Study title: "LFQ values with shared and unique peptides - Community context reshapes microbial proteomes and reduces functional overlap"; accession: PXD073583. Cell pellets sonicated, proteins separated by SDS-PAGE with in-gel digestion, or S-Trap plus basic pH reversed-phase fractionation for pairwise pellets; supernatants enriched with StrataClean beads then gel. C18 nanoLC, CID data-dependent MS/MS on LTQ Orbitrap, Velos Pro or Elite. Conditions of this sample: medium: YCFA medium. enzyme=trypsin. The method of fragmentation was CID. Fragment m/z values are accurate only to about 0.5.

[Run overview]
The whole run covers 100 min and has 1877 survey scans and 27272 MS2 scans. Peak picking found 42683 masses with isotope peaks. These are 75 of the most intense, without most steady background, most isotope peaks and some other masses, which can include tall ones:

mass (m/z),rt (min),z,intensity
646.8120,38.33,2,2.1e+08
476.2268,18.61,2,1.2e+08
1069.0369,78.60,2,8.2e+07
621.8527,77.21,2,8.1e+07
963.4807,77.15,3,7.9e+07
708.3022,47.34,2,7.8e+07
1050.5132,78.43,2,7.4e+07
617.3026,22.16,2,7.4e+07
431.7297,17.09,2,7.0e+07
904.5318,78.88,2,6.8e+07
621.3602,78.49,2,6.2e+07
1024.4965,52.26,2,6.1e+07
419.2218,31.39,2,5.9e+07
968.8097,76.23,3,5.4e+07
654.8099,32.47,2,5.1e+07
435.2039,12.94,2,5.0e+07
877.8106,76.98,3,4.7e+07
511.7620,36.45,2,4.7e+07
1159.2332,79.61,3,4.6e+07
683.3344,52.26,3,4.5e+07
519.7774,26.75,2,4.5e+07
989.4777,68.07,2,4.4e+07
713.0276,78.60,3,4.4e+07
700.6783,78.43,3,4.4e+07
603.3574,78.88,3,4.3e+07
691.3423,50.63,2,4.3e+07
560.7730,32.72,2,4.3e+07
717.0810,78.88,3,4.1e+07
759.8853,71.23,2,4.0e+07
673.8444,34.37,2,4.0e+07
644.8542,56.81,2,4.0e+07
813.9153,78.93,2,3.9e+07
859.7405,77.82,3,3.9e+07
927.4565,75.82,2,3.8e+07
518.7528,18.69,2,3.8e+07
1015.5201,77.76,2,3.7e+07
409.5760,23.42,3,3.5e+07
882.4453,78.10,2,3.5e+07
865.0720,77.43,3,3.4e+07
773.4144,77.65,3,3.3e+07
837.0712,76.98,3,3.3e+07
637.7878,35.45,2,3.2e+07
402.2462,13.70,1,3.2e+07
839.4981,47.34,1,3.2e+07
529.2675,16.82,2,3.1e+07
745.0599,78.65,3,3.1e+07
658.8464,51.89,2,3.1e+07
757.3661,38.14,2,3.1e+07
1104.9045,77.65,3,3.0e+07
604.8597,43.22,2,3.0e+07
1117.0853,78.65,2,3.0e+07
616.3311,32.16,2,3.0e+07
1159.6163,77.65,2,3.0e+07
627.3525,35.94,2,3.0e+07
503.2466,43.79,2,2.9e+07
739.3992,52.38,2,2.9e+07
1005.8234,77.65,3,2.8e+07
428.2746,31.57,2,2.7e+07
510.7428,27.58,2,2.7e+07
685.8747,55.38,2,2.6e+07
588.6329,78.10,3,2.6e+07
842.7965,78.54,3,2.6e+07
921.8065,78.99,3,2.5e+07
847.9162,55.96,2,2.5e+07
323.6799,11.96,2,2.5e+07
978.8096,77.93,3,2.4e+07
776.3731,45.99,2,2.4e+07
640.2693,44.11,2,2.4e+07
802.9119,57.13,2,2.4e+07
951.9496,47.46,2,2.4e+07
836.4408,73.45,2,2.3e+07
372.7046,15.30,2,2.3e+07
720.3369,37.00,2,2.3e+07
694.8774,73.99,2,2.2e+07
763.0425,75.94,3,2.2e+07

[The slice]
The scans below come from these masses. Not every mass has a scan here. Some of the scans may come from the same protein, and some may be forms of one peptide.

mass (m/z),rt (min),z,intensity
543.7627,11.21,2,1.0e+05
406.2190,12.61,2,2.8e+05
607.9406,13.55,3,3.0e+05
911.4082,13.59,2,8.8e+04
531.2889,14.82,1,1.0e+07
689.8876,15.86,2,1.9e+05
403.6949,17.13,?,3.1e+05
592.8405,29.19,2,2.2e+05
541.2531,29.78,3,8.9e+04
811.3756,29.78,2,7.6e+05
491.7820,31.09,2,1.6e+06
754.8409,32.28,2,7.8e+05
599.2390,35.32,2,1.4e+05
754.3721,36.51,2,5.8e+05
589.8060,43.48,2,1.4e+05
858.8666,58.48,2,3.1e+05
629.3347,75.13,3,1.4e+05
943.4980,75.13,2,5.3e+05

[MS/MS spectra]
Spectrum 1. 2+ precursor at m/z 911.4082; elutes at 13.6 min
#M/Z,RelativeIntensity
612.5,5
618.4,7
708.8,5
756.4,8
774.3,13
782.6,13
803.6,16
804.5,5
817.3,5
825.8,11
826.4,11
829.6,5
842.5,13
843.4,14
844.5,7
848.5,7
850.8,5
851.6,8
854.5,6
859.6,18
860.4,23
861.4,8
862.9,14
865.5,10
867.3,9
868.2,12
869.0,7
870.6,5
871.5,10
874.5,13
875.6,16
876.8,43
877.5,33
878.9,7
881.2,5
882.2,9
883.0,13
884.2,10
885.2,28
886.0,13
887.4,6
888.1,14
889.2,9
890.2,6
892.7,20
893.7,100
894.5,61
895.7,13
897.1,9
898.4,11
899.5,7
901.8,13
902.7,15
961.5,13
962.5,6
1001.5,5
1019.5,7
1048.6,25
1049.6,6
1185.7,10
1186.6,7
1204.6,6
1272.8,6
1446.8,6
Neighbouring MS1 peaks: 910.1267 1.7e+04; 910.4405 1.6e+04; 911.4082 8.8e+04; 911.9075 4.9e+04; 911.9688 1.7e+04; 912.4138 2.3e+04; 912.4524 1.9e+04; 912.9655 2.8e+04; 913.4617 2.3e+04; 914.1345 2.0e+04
Labelled peaks: 1048.6 y10, 803.6 y7, 902.7 precursor-H2O 2+, 843.4 b9-H2O, 774.3 b8, 961.5 y9, 782.6 y15 2+, 874.5 y8, 883.0 y17 2+, 1185.7 y11, 756.4 b8-H2O, 844.5 b9-H2O iso1, 1019.5 b11, 618.4 y5, 1049.6 y10 iso1, 962.5 y9 iso1, 1446.8 b15, 1272.8 y12, 1204.6 b13, 804.5 y7 iso1, 708.8 y14 2+, 1001.5 b11-H2O
Rank 1: GNSFGSSHSSAGQNQTQK [0.99]
From: Translation initiation factor IF-2 (infB, A0A1M6CDV7, Butyrivibrio fibrisolvens)

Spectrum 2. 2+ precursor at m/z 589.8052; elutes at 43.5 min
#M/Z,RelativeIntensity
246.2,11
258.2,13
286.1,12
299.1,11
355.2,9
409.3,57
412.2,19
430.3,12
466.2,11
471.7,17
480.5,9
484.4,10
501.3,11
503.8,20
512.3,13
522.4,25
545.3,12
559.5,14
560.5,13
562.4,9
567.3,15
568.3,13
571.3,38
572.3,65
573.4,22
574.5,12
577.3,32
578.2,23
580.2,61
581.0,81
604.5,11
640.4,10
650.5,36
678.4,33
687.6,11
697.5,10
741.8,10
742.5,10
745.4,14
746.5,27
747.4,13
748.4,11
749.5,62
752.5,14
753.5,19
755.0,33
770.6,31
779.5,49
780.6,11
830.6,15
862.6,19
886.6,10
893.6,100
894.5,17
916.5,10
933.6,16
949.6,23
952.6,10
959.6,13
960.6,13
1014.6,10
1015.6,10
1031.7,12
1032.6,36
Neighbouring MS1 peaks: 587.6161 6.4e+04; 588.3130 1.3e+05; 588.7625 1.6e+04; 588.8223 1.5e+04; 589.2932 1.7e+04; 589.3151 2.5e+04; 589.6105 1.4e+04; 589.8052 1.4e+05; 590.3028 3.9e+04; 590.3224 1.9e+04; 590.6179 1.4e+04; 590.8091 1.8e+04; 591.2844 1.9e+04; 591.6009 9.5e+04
Labelled peaks: 893.6 y7, 581.0 precursor-H2O 2+, 409.3 y3, 779.5 y6, 650.5 y5, 1032.6 b9, 522.4 y4, 753.5 b7-NH3, 894.5 y7 iso1, 933.6 b8, 752.5 b7-H2O, 512.3 b5-NH3, 258.2 a3, 501.3 a5, 246.2 y2, 780.6 y6 iso1, 1014.6 b9-H2O, 916.5 b8-NH3
Rank 1: N(+0.98)GINEQIYVK [0.95]
From: Pimeloyl-ACP methyl ester carboxylesterase (SAMN02745229_02161, A0A1M5ZDA9, Butyrivibrio fibrisolvens)

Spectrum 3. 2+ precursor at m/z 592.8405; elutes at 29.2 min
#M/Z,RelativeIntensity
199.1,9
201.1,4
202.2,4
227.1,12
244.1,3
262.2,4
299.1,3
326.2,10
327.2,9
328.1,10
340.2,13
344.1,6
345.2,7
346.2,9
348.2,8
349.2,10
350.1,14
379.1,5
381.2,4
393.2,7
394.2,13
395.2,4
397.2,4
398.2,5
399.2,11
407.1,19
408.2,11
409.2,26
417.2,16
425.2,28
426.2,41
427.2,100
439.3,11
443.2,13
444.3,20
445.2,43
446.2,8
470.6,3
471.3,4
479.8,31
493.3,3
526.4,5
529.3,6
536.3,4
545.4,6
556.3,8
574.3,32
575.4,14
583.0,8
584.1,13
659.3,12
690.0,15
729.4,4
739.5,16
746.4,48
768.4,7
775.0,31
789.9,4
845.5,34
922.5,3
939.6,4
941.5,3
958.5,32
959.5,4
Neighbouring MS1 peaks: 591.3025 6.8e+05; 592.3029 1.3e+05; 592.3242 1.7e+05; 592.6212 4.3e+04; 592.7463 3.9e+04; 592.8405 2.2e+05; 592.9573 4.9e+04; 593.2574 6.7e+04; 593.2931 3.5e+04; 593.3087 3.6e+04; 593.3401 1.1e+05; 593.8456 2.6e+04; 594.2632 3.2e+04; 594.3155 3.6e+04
Labelled peaks: 746.4 y7, 845.5 y8, 958.5 y9, 479.8 y9 2+, 417.2 y4, 584.1 precursor-H2O 2+, 340.2 b3, 227.1 b2, 659.3 y6, 439.3 b4, 399.2 y4-H2O, 199.1 a2, 768.4 b7, 545.4 y5, 526.4 b5, 939.6 b9, 959.5 y9 iso1, 536.3 y10 2+, 729.4 y7-NH3, 941.5 y9-NH3, 922.5 b9-NH3
Rank 1: IIIVSNQGNAR [0.99]
From: Translation initiation factor IF-2 (infB, A0A1M6CDV7, Butyrivibrio fibrisolvens)

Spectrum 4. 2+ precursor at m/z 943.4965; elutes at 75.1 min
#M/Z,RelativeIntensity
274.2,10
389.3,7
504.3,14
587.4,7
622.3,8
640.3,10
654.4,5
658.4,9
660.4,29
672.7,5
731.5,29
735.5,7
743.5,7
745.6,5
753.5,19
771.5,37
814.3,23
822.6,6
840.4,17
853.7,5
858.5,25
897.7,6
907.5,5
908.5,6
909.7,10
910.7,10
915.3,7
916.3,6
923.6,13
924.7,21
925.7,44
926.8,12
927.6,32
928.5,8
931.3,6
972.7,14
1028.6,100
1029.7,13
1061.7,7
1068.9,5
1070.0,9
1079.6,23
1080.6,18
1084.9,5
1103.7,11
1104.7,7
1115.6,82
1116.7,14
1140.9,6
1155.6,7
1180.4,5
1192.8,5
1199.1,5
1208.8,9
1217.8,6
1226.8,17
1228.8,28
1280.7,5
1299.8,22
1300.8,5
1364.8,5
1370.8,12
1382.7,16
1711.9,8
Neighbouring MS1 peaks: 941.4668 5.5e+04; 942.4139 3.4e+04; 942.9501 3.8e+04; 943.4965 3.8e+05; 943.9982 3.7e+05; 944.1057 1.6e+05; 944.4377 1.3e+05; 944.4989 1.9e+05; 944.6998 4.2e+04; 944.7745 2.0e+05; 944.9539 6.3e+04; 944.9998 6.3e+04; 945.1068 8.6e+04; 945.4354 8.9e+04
Labelled peaks: 1028.6 y10, 1115.6 y11, 771.5 b8, 927.6 b10-H2O, 660.4 y6, 731.5 y7, 1228.8 y12, 858.5 b9, 1299.8 y13, 753.5 b8-H2O, 1226.8 b13, 840.4 b9-H2O, 1382.7 b15, 1116.7 y11 iso1, 504.3 y4, 923.6 y9-H2O, 1029.7 y10 iso1, 1370.8 y14, 640.3 b7-H2O, 274.2 y2 or a3, 658.4 b7, 1208.8 b13-H2O, 1711.9 b18, 928.5 b10-H2O iso1, 587.4 b6, 743.5 a8, 1155.6 b12, 389.3 y3, 1300.8 y13 iso1, 1364.8 b15-H2O
Rank 1: DVSTLAALSSPIAGVDDVR [0.99]
From: Pimeloyl-ACP methyl ester carboxylesterase (SAMN02745229_02161, A0A1M5ZDA9, Butyrivibrio fibrisolvens)

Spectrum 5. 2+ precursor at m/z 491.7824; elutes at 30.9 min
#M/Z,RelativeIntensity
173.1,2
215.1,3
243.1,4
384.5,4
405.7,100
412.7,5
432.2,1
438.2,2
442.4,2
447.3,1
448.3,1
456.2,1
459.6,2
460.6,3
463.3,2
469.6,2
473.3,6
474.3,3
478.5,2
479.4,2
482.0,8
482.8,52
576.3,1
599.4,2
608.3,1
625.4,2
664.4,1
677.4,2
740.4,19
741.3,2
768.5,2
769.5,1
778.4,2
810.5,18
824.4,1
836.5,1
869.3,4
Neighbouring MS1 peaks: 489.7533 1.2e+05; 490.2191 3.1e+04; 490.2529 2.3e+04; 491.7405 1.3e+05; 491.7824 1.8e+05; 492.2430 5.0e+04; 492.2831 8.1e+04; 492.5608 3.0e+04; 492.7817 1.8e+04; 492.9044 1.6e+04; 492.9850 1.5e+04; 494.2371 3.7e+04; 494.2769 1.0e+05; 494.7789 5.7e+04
Labelled peaks: no ion series assigned
Rank 1: unidentified

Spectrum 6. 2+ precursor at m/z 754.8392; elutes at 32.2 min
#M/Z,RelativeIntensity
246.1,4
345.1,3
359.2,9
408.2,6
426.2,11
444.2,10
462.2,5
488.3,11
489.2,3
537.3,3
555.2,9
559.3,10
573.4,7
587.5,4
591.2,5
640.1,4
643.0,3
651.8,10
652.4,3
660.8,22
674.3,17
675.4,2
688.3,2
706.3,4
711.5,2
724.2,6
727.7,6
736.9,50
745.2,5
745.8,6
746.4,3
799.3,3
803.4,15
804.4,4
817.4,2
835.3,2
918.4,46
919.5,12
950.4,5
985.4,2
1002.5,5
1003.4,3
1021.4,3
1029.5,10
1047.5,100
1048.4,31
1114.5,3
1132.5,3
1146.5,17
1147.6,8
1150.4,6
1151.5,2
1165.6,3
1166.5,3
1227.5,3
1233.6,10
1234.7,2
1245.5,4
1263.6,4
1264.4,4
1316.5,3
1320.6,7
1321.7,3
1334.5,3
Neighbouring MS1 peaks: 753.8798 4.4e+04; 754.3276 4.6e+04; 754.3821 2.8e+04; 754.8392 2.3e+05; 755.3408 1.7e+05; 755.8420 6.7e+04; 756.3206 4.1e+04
Labelled peaks: 1047.5 y9, 918.4 y8, 1048.4 y9 iso1, 660.8 y12 2+, 1146.5 y10, 674.3 y6, 803.4 y7, 919.5 y8 iso1, 488.3 y4, 444.2 b5-H2O, 1233.6 y11, 651.8 y12-H2O 2+, 1029.5 y9-H2O, 559.3 y5, 359.2 y3, 1147.6 y10 iso1, 1320.6 y12, 745.8 precursor-H2O 2+, 1150.4 b11, 950.4 b9, 591.2 b6, 462.2 b5, 706.3 b7, 1263.6 b12, 1245.5 b12-H2O, 1264.4 b12 iso1, 246.1 y2, 804.4 y7 iso1, 1316.5 b13-H2O, 1334.5 b13, 345.1 b4-H2O, 1132.5 b11-H2O, 1321.7 y12 iso1, 489.2 y4 iso1, 1021.4 b10, 835.3 b8, 688.3 b7-H2O, 1234.7 y11 iso1, 675.4 y6 iso1, 711.5 y13 2+, 1151.5 b11 iso1, 817.4 b8-H2O
Rank 1: STSSVEDEDAELAR [0.99]
From: Translation initiation factor IF-2 (infB, A0A1M6CDV7, Butyrivibrio fibrisolvens)

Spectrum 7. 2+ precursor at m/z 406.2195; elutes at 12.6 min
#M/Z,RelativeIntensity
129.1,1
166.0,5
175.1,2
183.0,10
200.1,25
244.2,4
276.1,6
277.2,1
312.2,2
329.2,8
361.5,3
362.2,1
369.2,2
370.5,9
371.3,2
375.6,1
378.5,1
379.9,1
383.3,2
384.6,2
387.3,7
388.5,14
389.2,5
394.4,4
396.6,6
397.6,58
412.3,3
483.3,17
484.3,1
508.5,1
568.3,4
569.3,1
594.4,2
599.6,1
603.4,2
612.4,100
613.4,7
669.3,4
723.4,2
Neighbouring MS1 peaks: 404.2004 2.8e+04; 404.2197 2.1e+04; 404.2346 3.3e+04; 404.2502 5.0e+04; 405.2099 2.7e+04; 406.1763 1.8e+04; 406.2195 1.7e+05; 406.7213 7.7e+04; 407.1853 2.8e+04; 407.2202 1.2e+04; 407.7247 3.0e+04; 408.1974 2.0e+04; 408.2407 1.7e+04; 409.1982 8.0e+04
Labelled peaks: 612.4 y6, 397.6 precursor-H2O 2+, 200.1 b2, 483.3 y5, 183.0 b2-NH3, 370.5 y7 2+, 329.2 b3, 613.4 y6 iso1, 244.2 y2, 568.3 b6, 394.4 y4-H2O, 412.3 y4, 723.4 y7-NH3, 569.3 b6 iso1, 484.3 y5 iso1
Rank 1: AQEAPAPK [0.95]
From: Translation initiation factor IF-2 (infB, A0A1M6CDV7, Butyrivibrio fibrisolvens)

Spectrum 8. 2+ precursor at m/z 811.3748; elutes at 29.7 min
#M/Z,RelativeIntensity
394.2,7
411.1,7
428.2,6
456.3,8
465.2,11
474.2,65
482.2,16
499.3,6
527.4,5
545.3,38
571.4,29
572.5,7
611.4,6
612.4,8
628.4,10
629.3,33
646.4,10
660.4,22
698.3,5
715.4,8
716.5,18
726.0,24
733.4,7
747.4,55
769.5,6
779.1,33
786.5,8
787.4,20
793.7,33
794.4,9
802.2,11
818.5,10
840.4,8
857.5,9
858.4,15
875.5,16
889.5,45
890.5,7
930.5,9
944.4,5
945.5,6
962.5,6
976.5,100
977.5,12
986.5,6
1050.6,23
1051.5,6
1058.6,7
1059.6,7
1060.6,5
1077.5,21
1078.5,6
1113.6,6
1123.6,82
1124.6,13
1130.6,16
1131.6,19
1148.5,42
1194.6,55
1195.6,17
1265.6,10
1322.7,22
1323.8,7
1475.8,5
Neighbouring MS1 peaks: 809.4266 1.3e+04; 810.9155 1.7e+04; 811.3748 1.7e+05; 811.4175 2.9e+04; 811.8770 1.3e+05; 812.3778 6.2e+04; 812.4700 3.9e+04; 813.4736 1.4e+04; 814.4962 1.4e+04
Labelled peaks: 976.5 y10, 1123.6 y11, 474.2 y4, 747.4 y7, 1194.6 y12, 889.5 y9, 1148.5 b13, 545.3 y5, 629.3 b7-NH3, 726.0 y15 2+, 1322.7 y14, 660.4 y6, 1077.5 b12, 787.4 b9-NH3, 1131.6 b13-NH3, 1195.6 y12 iso1, 875.5 b10, 1130.6 b13-H2O, 482.2 b6-NH3, 858.4 b10-NH3, 1124.6 y11 iso1, 977.5 y10 iso1, 802.2 precursor-H2O 2+, 1265.6 y13, 818.5 y8, 628.4 b7-H2O, 646.4 b7, 857.5 b10-H2O, 456.3 y4-H2O, 786.5 b9-H2O, 715.4 b8-H2O, 1059.6 b12-H2O, 733.4 b8, 411.1 b5-NH3, 1323.8 y14 iso1, 890.5 y9 iso1, 962.5 b11, 499.3 b6, 945.5 b11-NH3, 428.2 b5, 1078.5 b12 iso1, 1475.8 b16, 944.4 b11-H2O, 527.4 y5-H2O
Rank 1: GNQGAAFSAASDAPTEK [0.99]
From: Translation initiation factor IF-2 (infB, A0A1M6CDV7, Butyrivibrio fibrisolvens)

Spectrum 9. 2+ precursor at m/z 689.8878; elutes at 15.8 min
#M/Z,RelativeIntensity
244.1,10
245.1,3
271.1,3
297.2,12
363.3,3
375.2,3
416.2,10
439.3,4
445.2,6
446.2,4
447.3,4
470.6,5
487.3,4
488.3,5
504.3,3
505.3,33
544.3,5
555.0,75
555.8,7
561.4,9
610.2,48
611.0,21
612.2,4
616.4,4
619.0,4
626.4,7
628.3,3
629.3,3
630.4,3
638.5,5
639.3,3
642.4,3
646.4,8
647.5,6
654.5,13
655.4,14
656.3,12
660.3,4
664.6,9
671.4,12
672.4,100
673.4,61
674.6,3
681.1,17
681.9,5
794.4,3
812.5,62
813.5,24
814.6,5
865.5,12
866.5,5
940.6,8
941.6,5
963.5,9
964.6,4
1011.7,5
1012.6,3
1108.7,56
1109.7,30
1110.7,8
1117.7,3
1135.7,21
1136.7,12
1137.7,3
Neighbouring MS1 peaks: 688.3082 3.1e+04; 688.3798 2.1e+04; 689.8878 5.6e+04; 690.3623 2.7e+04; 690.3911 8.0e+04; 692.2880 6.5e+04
Labelled peaks: 555.0 y11 2+, 812.5 y8, 1108.7 y11, 1109.7 y11 iso1, 813.5 y8 iso1, 1135.7 b12, 681.1 precursor-H2O 2+, 654.5 y13 2+, 297.2 y3-H2O, 1136.7 b12 iso1, 244.1 y2, 416.2 y4, 963.5 b10, 646.4 b7-H2O, 940.6 y9, 1011.7 y10, 941.6 y9 iso1, 964.6 b10 iso1, 619.0 y12 2+, 616.4 y6, 439.3 b5, 794.4 y8-H2O, 271.1 b3, 1012.6 y10 iso1, 1117.7 b12-H2O
Rank 1: AAQPAKPVAETAPK [0.99]
From: Translation initiation factor IF-2 (infB, A0A1M6CDV7, Butyrivibrio fibrisolvens)

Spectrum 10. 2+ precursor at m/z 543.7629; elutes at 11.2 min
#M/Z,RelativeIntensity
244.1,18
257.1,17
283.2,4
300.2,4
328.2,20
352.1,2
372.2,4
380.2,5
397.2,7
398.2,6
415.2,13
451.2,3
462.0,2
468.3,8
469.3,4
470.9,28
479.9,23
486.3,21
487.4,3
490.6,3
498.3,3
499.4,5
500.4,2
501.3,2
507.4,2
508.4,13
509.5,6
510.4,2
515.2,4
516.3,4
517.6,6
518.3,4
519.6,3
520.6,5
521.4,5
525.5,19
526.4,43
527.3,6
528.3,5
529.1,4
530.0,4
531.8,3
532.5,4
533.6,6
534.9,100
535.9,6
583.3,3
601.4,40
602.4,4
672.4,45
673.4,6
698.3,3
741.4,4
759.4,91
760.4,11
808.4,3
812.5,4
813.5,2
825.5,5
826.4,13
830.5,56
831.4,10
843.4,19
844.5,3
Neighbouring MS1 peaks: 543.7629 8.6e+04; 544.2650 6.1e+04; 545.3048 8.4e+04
Labelled peaks: 534.9 precursor-H2O 2+, 759.4 y7, 830.5 y8, 672.4 y6, 601.4 y5, 470.9 y9-H2O 2+, 479.9 y9 2+, 486.3 y4 or b6, 328.2 b4, 843.4 b9, 244.1 y2, 257.1 b3, 508.4 y10 2+, 826.4 b9-NH3, 415.2 b5, 760.4 y7 iso1, 831.4 y8 iso1, 468.3 b6-H2O or y4-H2O, 397.2 b5-H2O, 673.4 y6 iso1, 825.5 b9-H2O, 602.4 y5 iso1, 300.2 a4, 372.2 y3, 812.5 y8-H2O, 741.4 y7-H2O, 698.3 b8-NH3, 844.5 b9 iso1
Rank 1: AGQASADNQPK [0.99]
From: Translation initiation factor IF-2 (infB, A0A1M6CDV7, Butyrivibrio fibrisolvens)

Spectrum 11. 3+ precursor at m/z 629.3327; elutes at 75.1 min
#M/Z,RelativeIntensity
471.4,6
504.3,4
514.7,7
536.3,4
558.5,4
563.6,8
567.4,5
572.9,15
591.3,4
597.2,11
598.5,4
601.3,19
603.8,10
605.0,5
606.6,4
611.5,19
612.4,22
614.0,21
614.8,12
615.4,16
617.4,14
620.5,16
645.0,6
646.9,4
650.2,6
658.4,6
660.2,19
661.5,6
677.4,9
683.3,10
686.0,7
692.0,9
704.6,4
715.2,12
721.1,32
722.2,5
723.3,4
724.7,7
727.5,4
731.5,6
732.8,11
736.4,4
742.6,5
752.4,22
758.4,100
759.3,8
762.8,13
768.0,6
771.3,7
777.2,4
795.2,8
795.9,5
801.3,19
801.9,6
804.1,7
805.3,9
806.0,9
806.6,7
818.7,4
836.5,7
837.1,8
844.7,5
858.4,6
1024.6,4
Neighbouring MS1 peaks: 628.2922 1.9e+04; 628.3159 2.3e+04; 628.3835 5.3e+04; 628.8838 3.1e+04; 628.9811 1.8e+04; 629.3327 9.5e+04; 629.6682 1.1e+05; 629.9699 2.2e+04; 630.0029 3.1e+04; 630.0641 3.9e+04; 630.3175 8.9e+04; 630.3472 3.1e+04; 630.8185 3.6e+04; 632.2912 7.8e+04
The same neutral mass as scan 4, in a different charge state and at about the same time. Shared peaks include that scan's b7, b8, b9, y4, y6 and y7.
Labelled peaks: 614.0 b13 2+, 660.2 y6, 692.0 b15 2+, 771.3 b8, 836.5 y17 2+, 686.0 y14 2+, 858.4 b9, 731.5 y7, 471.4 y9 2+, 658.4 b7, 742.6 y15 2+, 504.3 y4, 558.5 y11 2+
Rank 1: DVSTLAALSSPIAGVDDVR [0.99]
From: Pimeloyl-ACP methyl ester carboxylesterase (SAMN02745229_02161, A0A1M5ZDA9, Butyrivibrio fibrisolvens)

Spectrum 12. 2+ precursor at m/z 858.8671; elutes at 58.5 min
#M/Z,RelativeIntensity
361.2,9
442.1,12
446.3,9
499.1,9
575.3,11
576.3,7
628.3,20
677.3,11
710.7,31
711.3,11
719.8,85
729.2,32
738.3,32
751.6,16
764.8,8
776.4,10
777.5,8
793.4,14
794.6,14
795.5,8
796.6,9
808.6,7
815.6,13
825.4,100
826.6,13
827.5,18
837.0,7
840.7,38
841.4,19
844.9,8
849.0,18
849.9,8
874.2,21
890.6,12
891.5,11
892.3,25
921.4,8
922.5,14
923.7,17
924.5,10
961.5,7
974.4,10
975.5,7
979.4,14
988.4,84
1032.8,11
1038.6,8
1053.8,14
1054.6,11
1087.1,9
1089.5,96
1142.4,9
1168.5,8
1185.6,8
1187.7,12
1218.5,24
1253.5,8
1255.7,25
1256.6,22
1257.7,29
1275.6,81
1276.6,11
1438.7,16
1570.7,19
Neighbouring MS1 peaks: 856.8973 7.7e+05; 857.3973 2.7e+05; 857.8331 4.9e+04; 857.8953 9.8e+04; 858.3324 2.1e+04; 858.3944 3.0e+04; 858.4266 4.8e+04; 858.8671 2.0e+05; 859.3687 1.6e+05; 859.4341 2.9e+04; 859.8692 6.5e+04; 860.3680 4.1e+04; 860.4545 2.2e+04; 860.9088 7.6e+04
Labelled peaks: 825.4 y7, 1089.5 y9, 719.8 y12 2+, 988.4 y8, 1275.6 y11, 729.2 b6, 738.3 y6, 892.3 b7, 1218.5 y10, 628.3 b5, 1570.7 b13, 1438.7 y12, 979.4 b8, 826.6 y7 iso1, 442.1 b3, 711.3 b6-H2O, 1276.6 y11 iso1, 575.3 y5, 1142.4 b9, 499.1 b4, 446.3 y4, 1253.5 b10-H2O, 961.5 b8-H2O
Rank 1: DYYGETYSYEDALK [0.99]
From: Pimeloyl-ACP methyl ester carboxylesterase (SAMN02745229_02161, A0A1M5ZDA9, Butyrivibrio fibrisolvens)

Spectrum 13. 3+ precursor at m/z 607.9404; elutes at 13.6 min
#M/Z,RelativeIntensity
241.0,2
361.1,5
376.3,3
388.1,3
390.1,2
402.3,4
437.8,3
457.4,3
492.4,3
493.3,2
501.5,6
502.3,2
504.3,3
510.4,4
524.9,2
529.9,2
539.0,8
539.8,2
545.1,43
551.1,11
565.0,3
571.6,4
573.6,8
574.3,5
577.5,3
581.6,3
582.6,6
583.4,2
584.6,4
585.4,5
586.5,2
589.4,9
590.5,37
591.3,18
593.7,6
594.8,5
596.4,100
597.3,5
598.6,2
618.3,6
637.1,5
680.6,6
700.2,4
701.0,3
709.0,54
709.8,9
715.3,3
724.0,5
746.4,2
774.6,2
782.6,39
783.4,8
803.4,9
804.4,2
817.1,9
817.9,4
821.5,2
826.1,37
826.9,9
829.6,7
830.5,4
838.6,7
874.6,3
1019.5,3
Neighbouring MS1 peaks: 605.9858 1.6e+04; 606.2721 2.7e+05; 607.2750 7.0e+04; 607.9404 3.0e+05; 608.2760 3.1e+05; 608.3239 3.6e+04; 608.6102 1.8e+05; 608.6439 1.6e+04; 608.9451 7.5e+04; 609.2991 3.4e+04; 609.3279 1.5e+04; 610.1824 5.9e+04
Same neutral mass as scan 1, in a different charge state and at about the same time. Recurring here: that scan's b11, y5, y7, y14 2+ and y15 2+.
Labelled peaks: 709.0 y14 2+, 545.1 y16-H2O 3+, 782.6 y15 2+, 826.1 y16 2+, 551.1 y16 3+, 817.1 y16-H2O 2+, 589.4 y17 3+, 803.4 y7, 539.0 b12 2+, 680.6 y13 2+, 618.3 y5, 724.0 b15 2+, 510.4 b11 2+, 376.3 y3, 1019.5 b11, 504.3 y4, 804.4 y7 iso1, 524.9 y10 2+, 746.4 y6
Rank 1: GNSFGSSHSSAGQNQTQK [0.99]
From: Translation initiation factor IF-2 (infB, A0A1M6CDV7, Butyrivibrio fibrisolvens)

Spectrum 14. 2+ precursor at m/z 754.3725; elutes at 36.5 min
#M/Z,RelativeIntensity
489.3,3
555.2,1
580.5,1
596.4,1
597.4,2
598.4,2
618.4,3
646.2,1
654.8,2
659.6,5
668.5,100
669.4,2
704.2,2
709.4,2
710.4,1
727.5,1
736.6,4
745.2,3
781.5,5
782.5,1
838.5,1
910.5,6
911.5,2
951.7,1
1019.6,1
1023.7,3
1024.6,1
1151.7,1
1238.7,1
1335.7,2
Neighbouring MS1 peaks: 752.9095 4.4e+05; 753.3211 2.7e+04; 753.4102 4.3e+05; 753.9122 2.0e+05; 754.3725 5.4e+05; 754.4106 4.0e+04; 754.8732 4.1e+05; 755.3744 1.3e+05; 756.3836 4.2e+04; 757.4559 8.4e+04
Labelled peaks: 668.5 y11 2+, 910.5 y7, 781.5 y6, 659.6 y11-H2O 2+, 1023.7 y8, 489.3 y4, 618.4 y5, 709.4 b7-H2O, 911.5 y7 iso1, 1335.7 y11, 598.4 b6, 1024.6 y8 iso1, 782.5 y6 iso1, 1019.6 b9
Rank 1: TAPSQLEYESNIR [0.99]
From: Translation initiation factor IF-2 (infB, A0A1M6CDV7, Butyrivibrio fibrisolvens)

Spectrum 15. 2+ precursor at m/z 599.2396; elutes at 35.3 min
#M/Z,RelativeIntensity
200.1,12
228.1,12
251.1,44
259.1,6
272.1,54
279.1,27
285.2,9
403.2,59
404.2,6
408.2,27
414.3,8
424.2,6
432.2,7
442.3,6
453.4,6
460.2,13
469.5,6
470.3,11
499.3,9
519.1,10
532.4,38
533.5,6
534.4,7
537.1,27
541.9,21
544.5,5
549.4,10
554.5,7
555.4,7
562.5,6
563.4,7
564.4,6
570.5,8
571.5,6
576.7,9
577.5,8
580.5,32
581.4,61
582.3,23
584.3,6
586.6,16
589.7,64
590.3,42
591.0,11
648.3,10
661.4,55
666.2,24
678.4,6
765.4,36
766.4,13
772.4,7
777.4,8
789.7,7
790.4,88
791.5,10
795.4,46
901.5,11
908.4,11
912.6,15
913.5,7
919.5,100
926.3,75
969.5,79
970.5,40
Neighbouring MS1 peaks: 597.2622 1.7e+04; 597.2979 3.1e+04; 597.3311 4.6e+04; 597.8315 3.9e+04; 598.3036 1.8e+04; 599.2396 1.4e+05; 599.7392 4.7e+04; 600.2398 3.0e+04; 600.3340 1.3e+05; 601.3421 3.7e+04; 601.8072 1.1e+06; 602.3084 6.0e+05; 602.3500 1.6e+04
Labelled peaks: 919.5 y7, 790.4 y6, 926.3 b7, 403.2 y3, 661.4 y5, 272.1 y2, 795.4 b6, 251.1 a2, 590.3 precursor-H2O 2+, 532.4 y4, 537.1 b4, 408.2 b3, 279.1 b2, 666.2 b5, 541.9 y8 2+, 460.2 y7 2+, 901.5 y7-H2O, 908.4 b7-H2O, 648.3 b5-H2O, 519.1 b4-H2O, 791.5 y6 iso1, 777.4 b6-H2O, 772.4 y6-H2O, 533.5 y4 iso1, 404.2 y3 iso1
Rank 1: DYEEEEMPR [0.99]
From: Translation initiation factor IF-2 (infB, A0A1M6CDV7, Butyrivibrio fibrisolvens)

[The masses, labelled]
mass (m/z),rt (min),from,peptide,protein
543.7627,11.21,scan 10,AGQASADNQPK,infB
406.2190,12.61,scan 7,AQEAPAPK,infB
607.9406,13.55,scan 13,GNSFGSSHSSAGQNQTQK,infB
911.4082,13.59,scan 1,GNSFGSSHSSAGQNQTQK,infB
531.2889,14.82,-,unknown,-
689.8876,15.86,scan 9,AAQPAKPVAETAPK,infB
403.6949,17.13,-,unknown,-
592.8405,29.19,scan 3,IIIVSNQGNAR,infB
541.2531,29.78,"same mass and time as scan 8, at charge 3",GNQGAAFSAASDAPTEK,infB
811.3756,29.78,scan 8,GNQGAAFSAASDAPTEK,infB
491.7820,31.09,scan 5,unknown,-
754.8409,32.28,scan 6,STSSVEDEDAELAR,infB
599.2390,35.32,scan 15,DYEEEEMPR,infB
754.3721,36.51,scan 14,TAPSQLEYESNIR,infB
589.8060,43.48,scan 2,N(+0.98)GINEQIYVK,Pimeloyl-ACP methyl ester carboxylesterase (A0A1M5ZDA9)
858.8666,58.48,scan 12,DYYGETYSYEDALK,Pimeloyl-ACP methyl ester carboxylesterase (A0A1M5ZDA9)
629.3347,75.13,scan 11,DVSTLAALSSPIAGVDDVR,Pimeloyl-ACP methyl ester carboxylesterase (A0A1M5ZDA9)
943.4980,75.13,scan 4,DVSTLAALSSPIAGVDDVR,Pimeloyl-ACP methyl ester carboxylesterase (A0A1M5ZDA9)

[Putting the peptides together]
- Scans 1, 3, 6, 7, 8, 9, 10, 13, 14 and 15: 9 peptides of Translation initiation factor IF-2 (infB, A0A1M6CDV7, Butyrivibrio fibrisolvens). These scans cover residues 35-48, 102-112, 117-145, 182-194, 212-233, 363-379 and 397-405 of its 1010 residues.
- Scans 2, 4, 11 and 12: 3 peptides of Pimeloyl-ACP methyl ester carboxylesterase (SAMN02745229_02161, A0A1M5ZDA9, Butyrivibrio fibrisolvens). These scans cover residues 208-217, 352-365 and 411-429 of its 532 residues.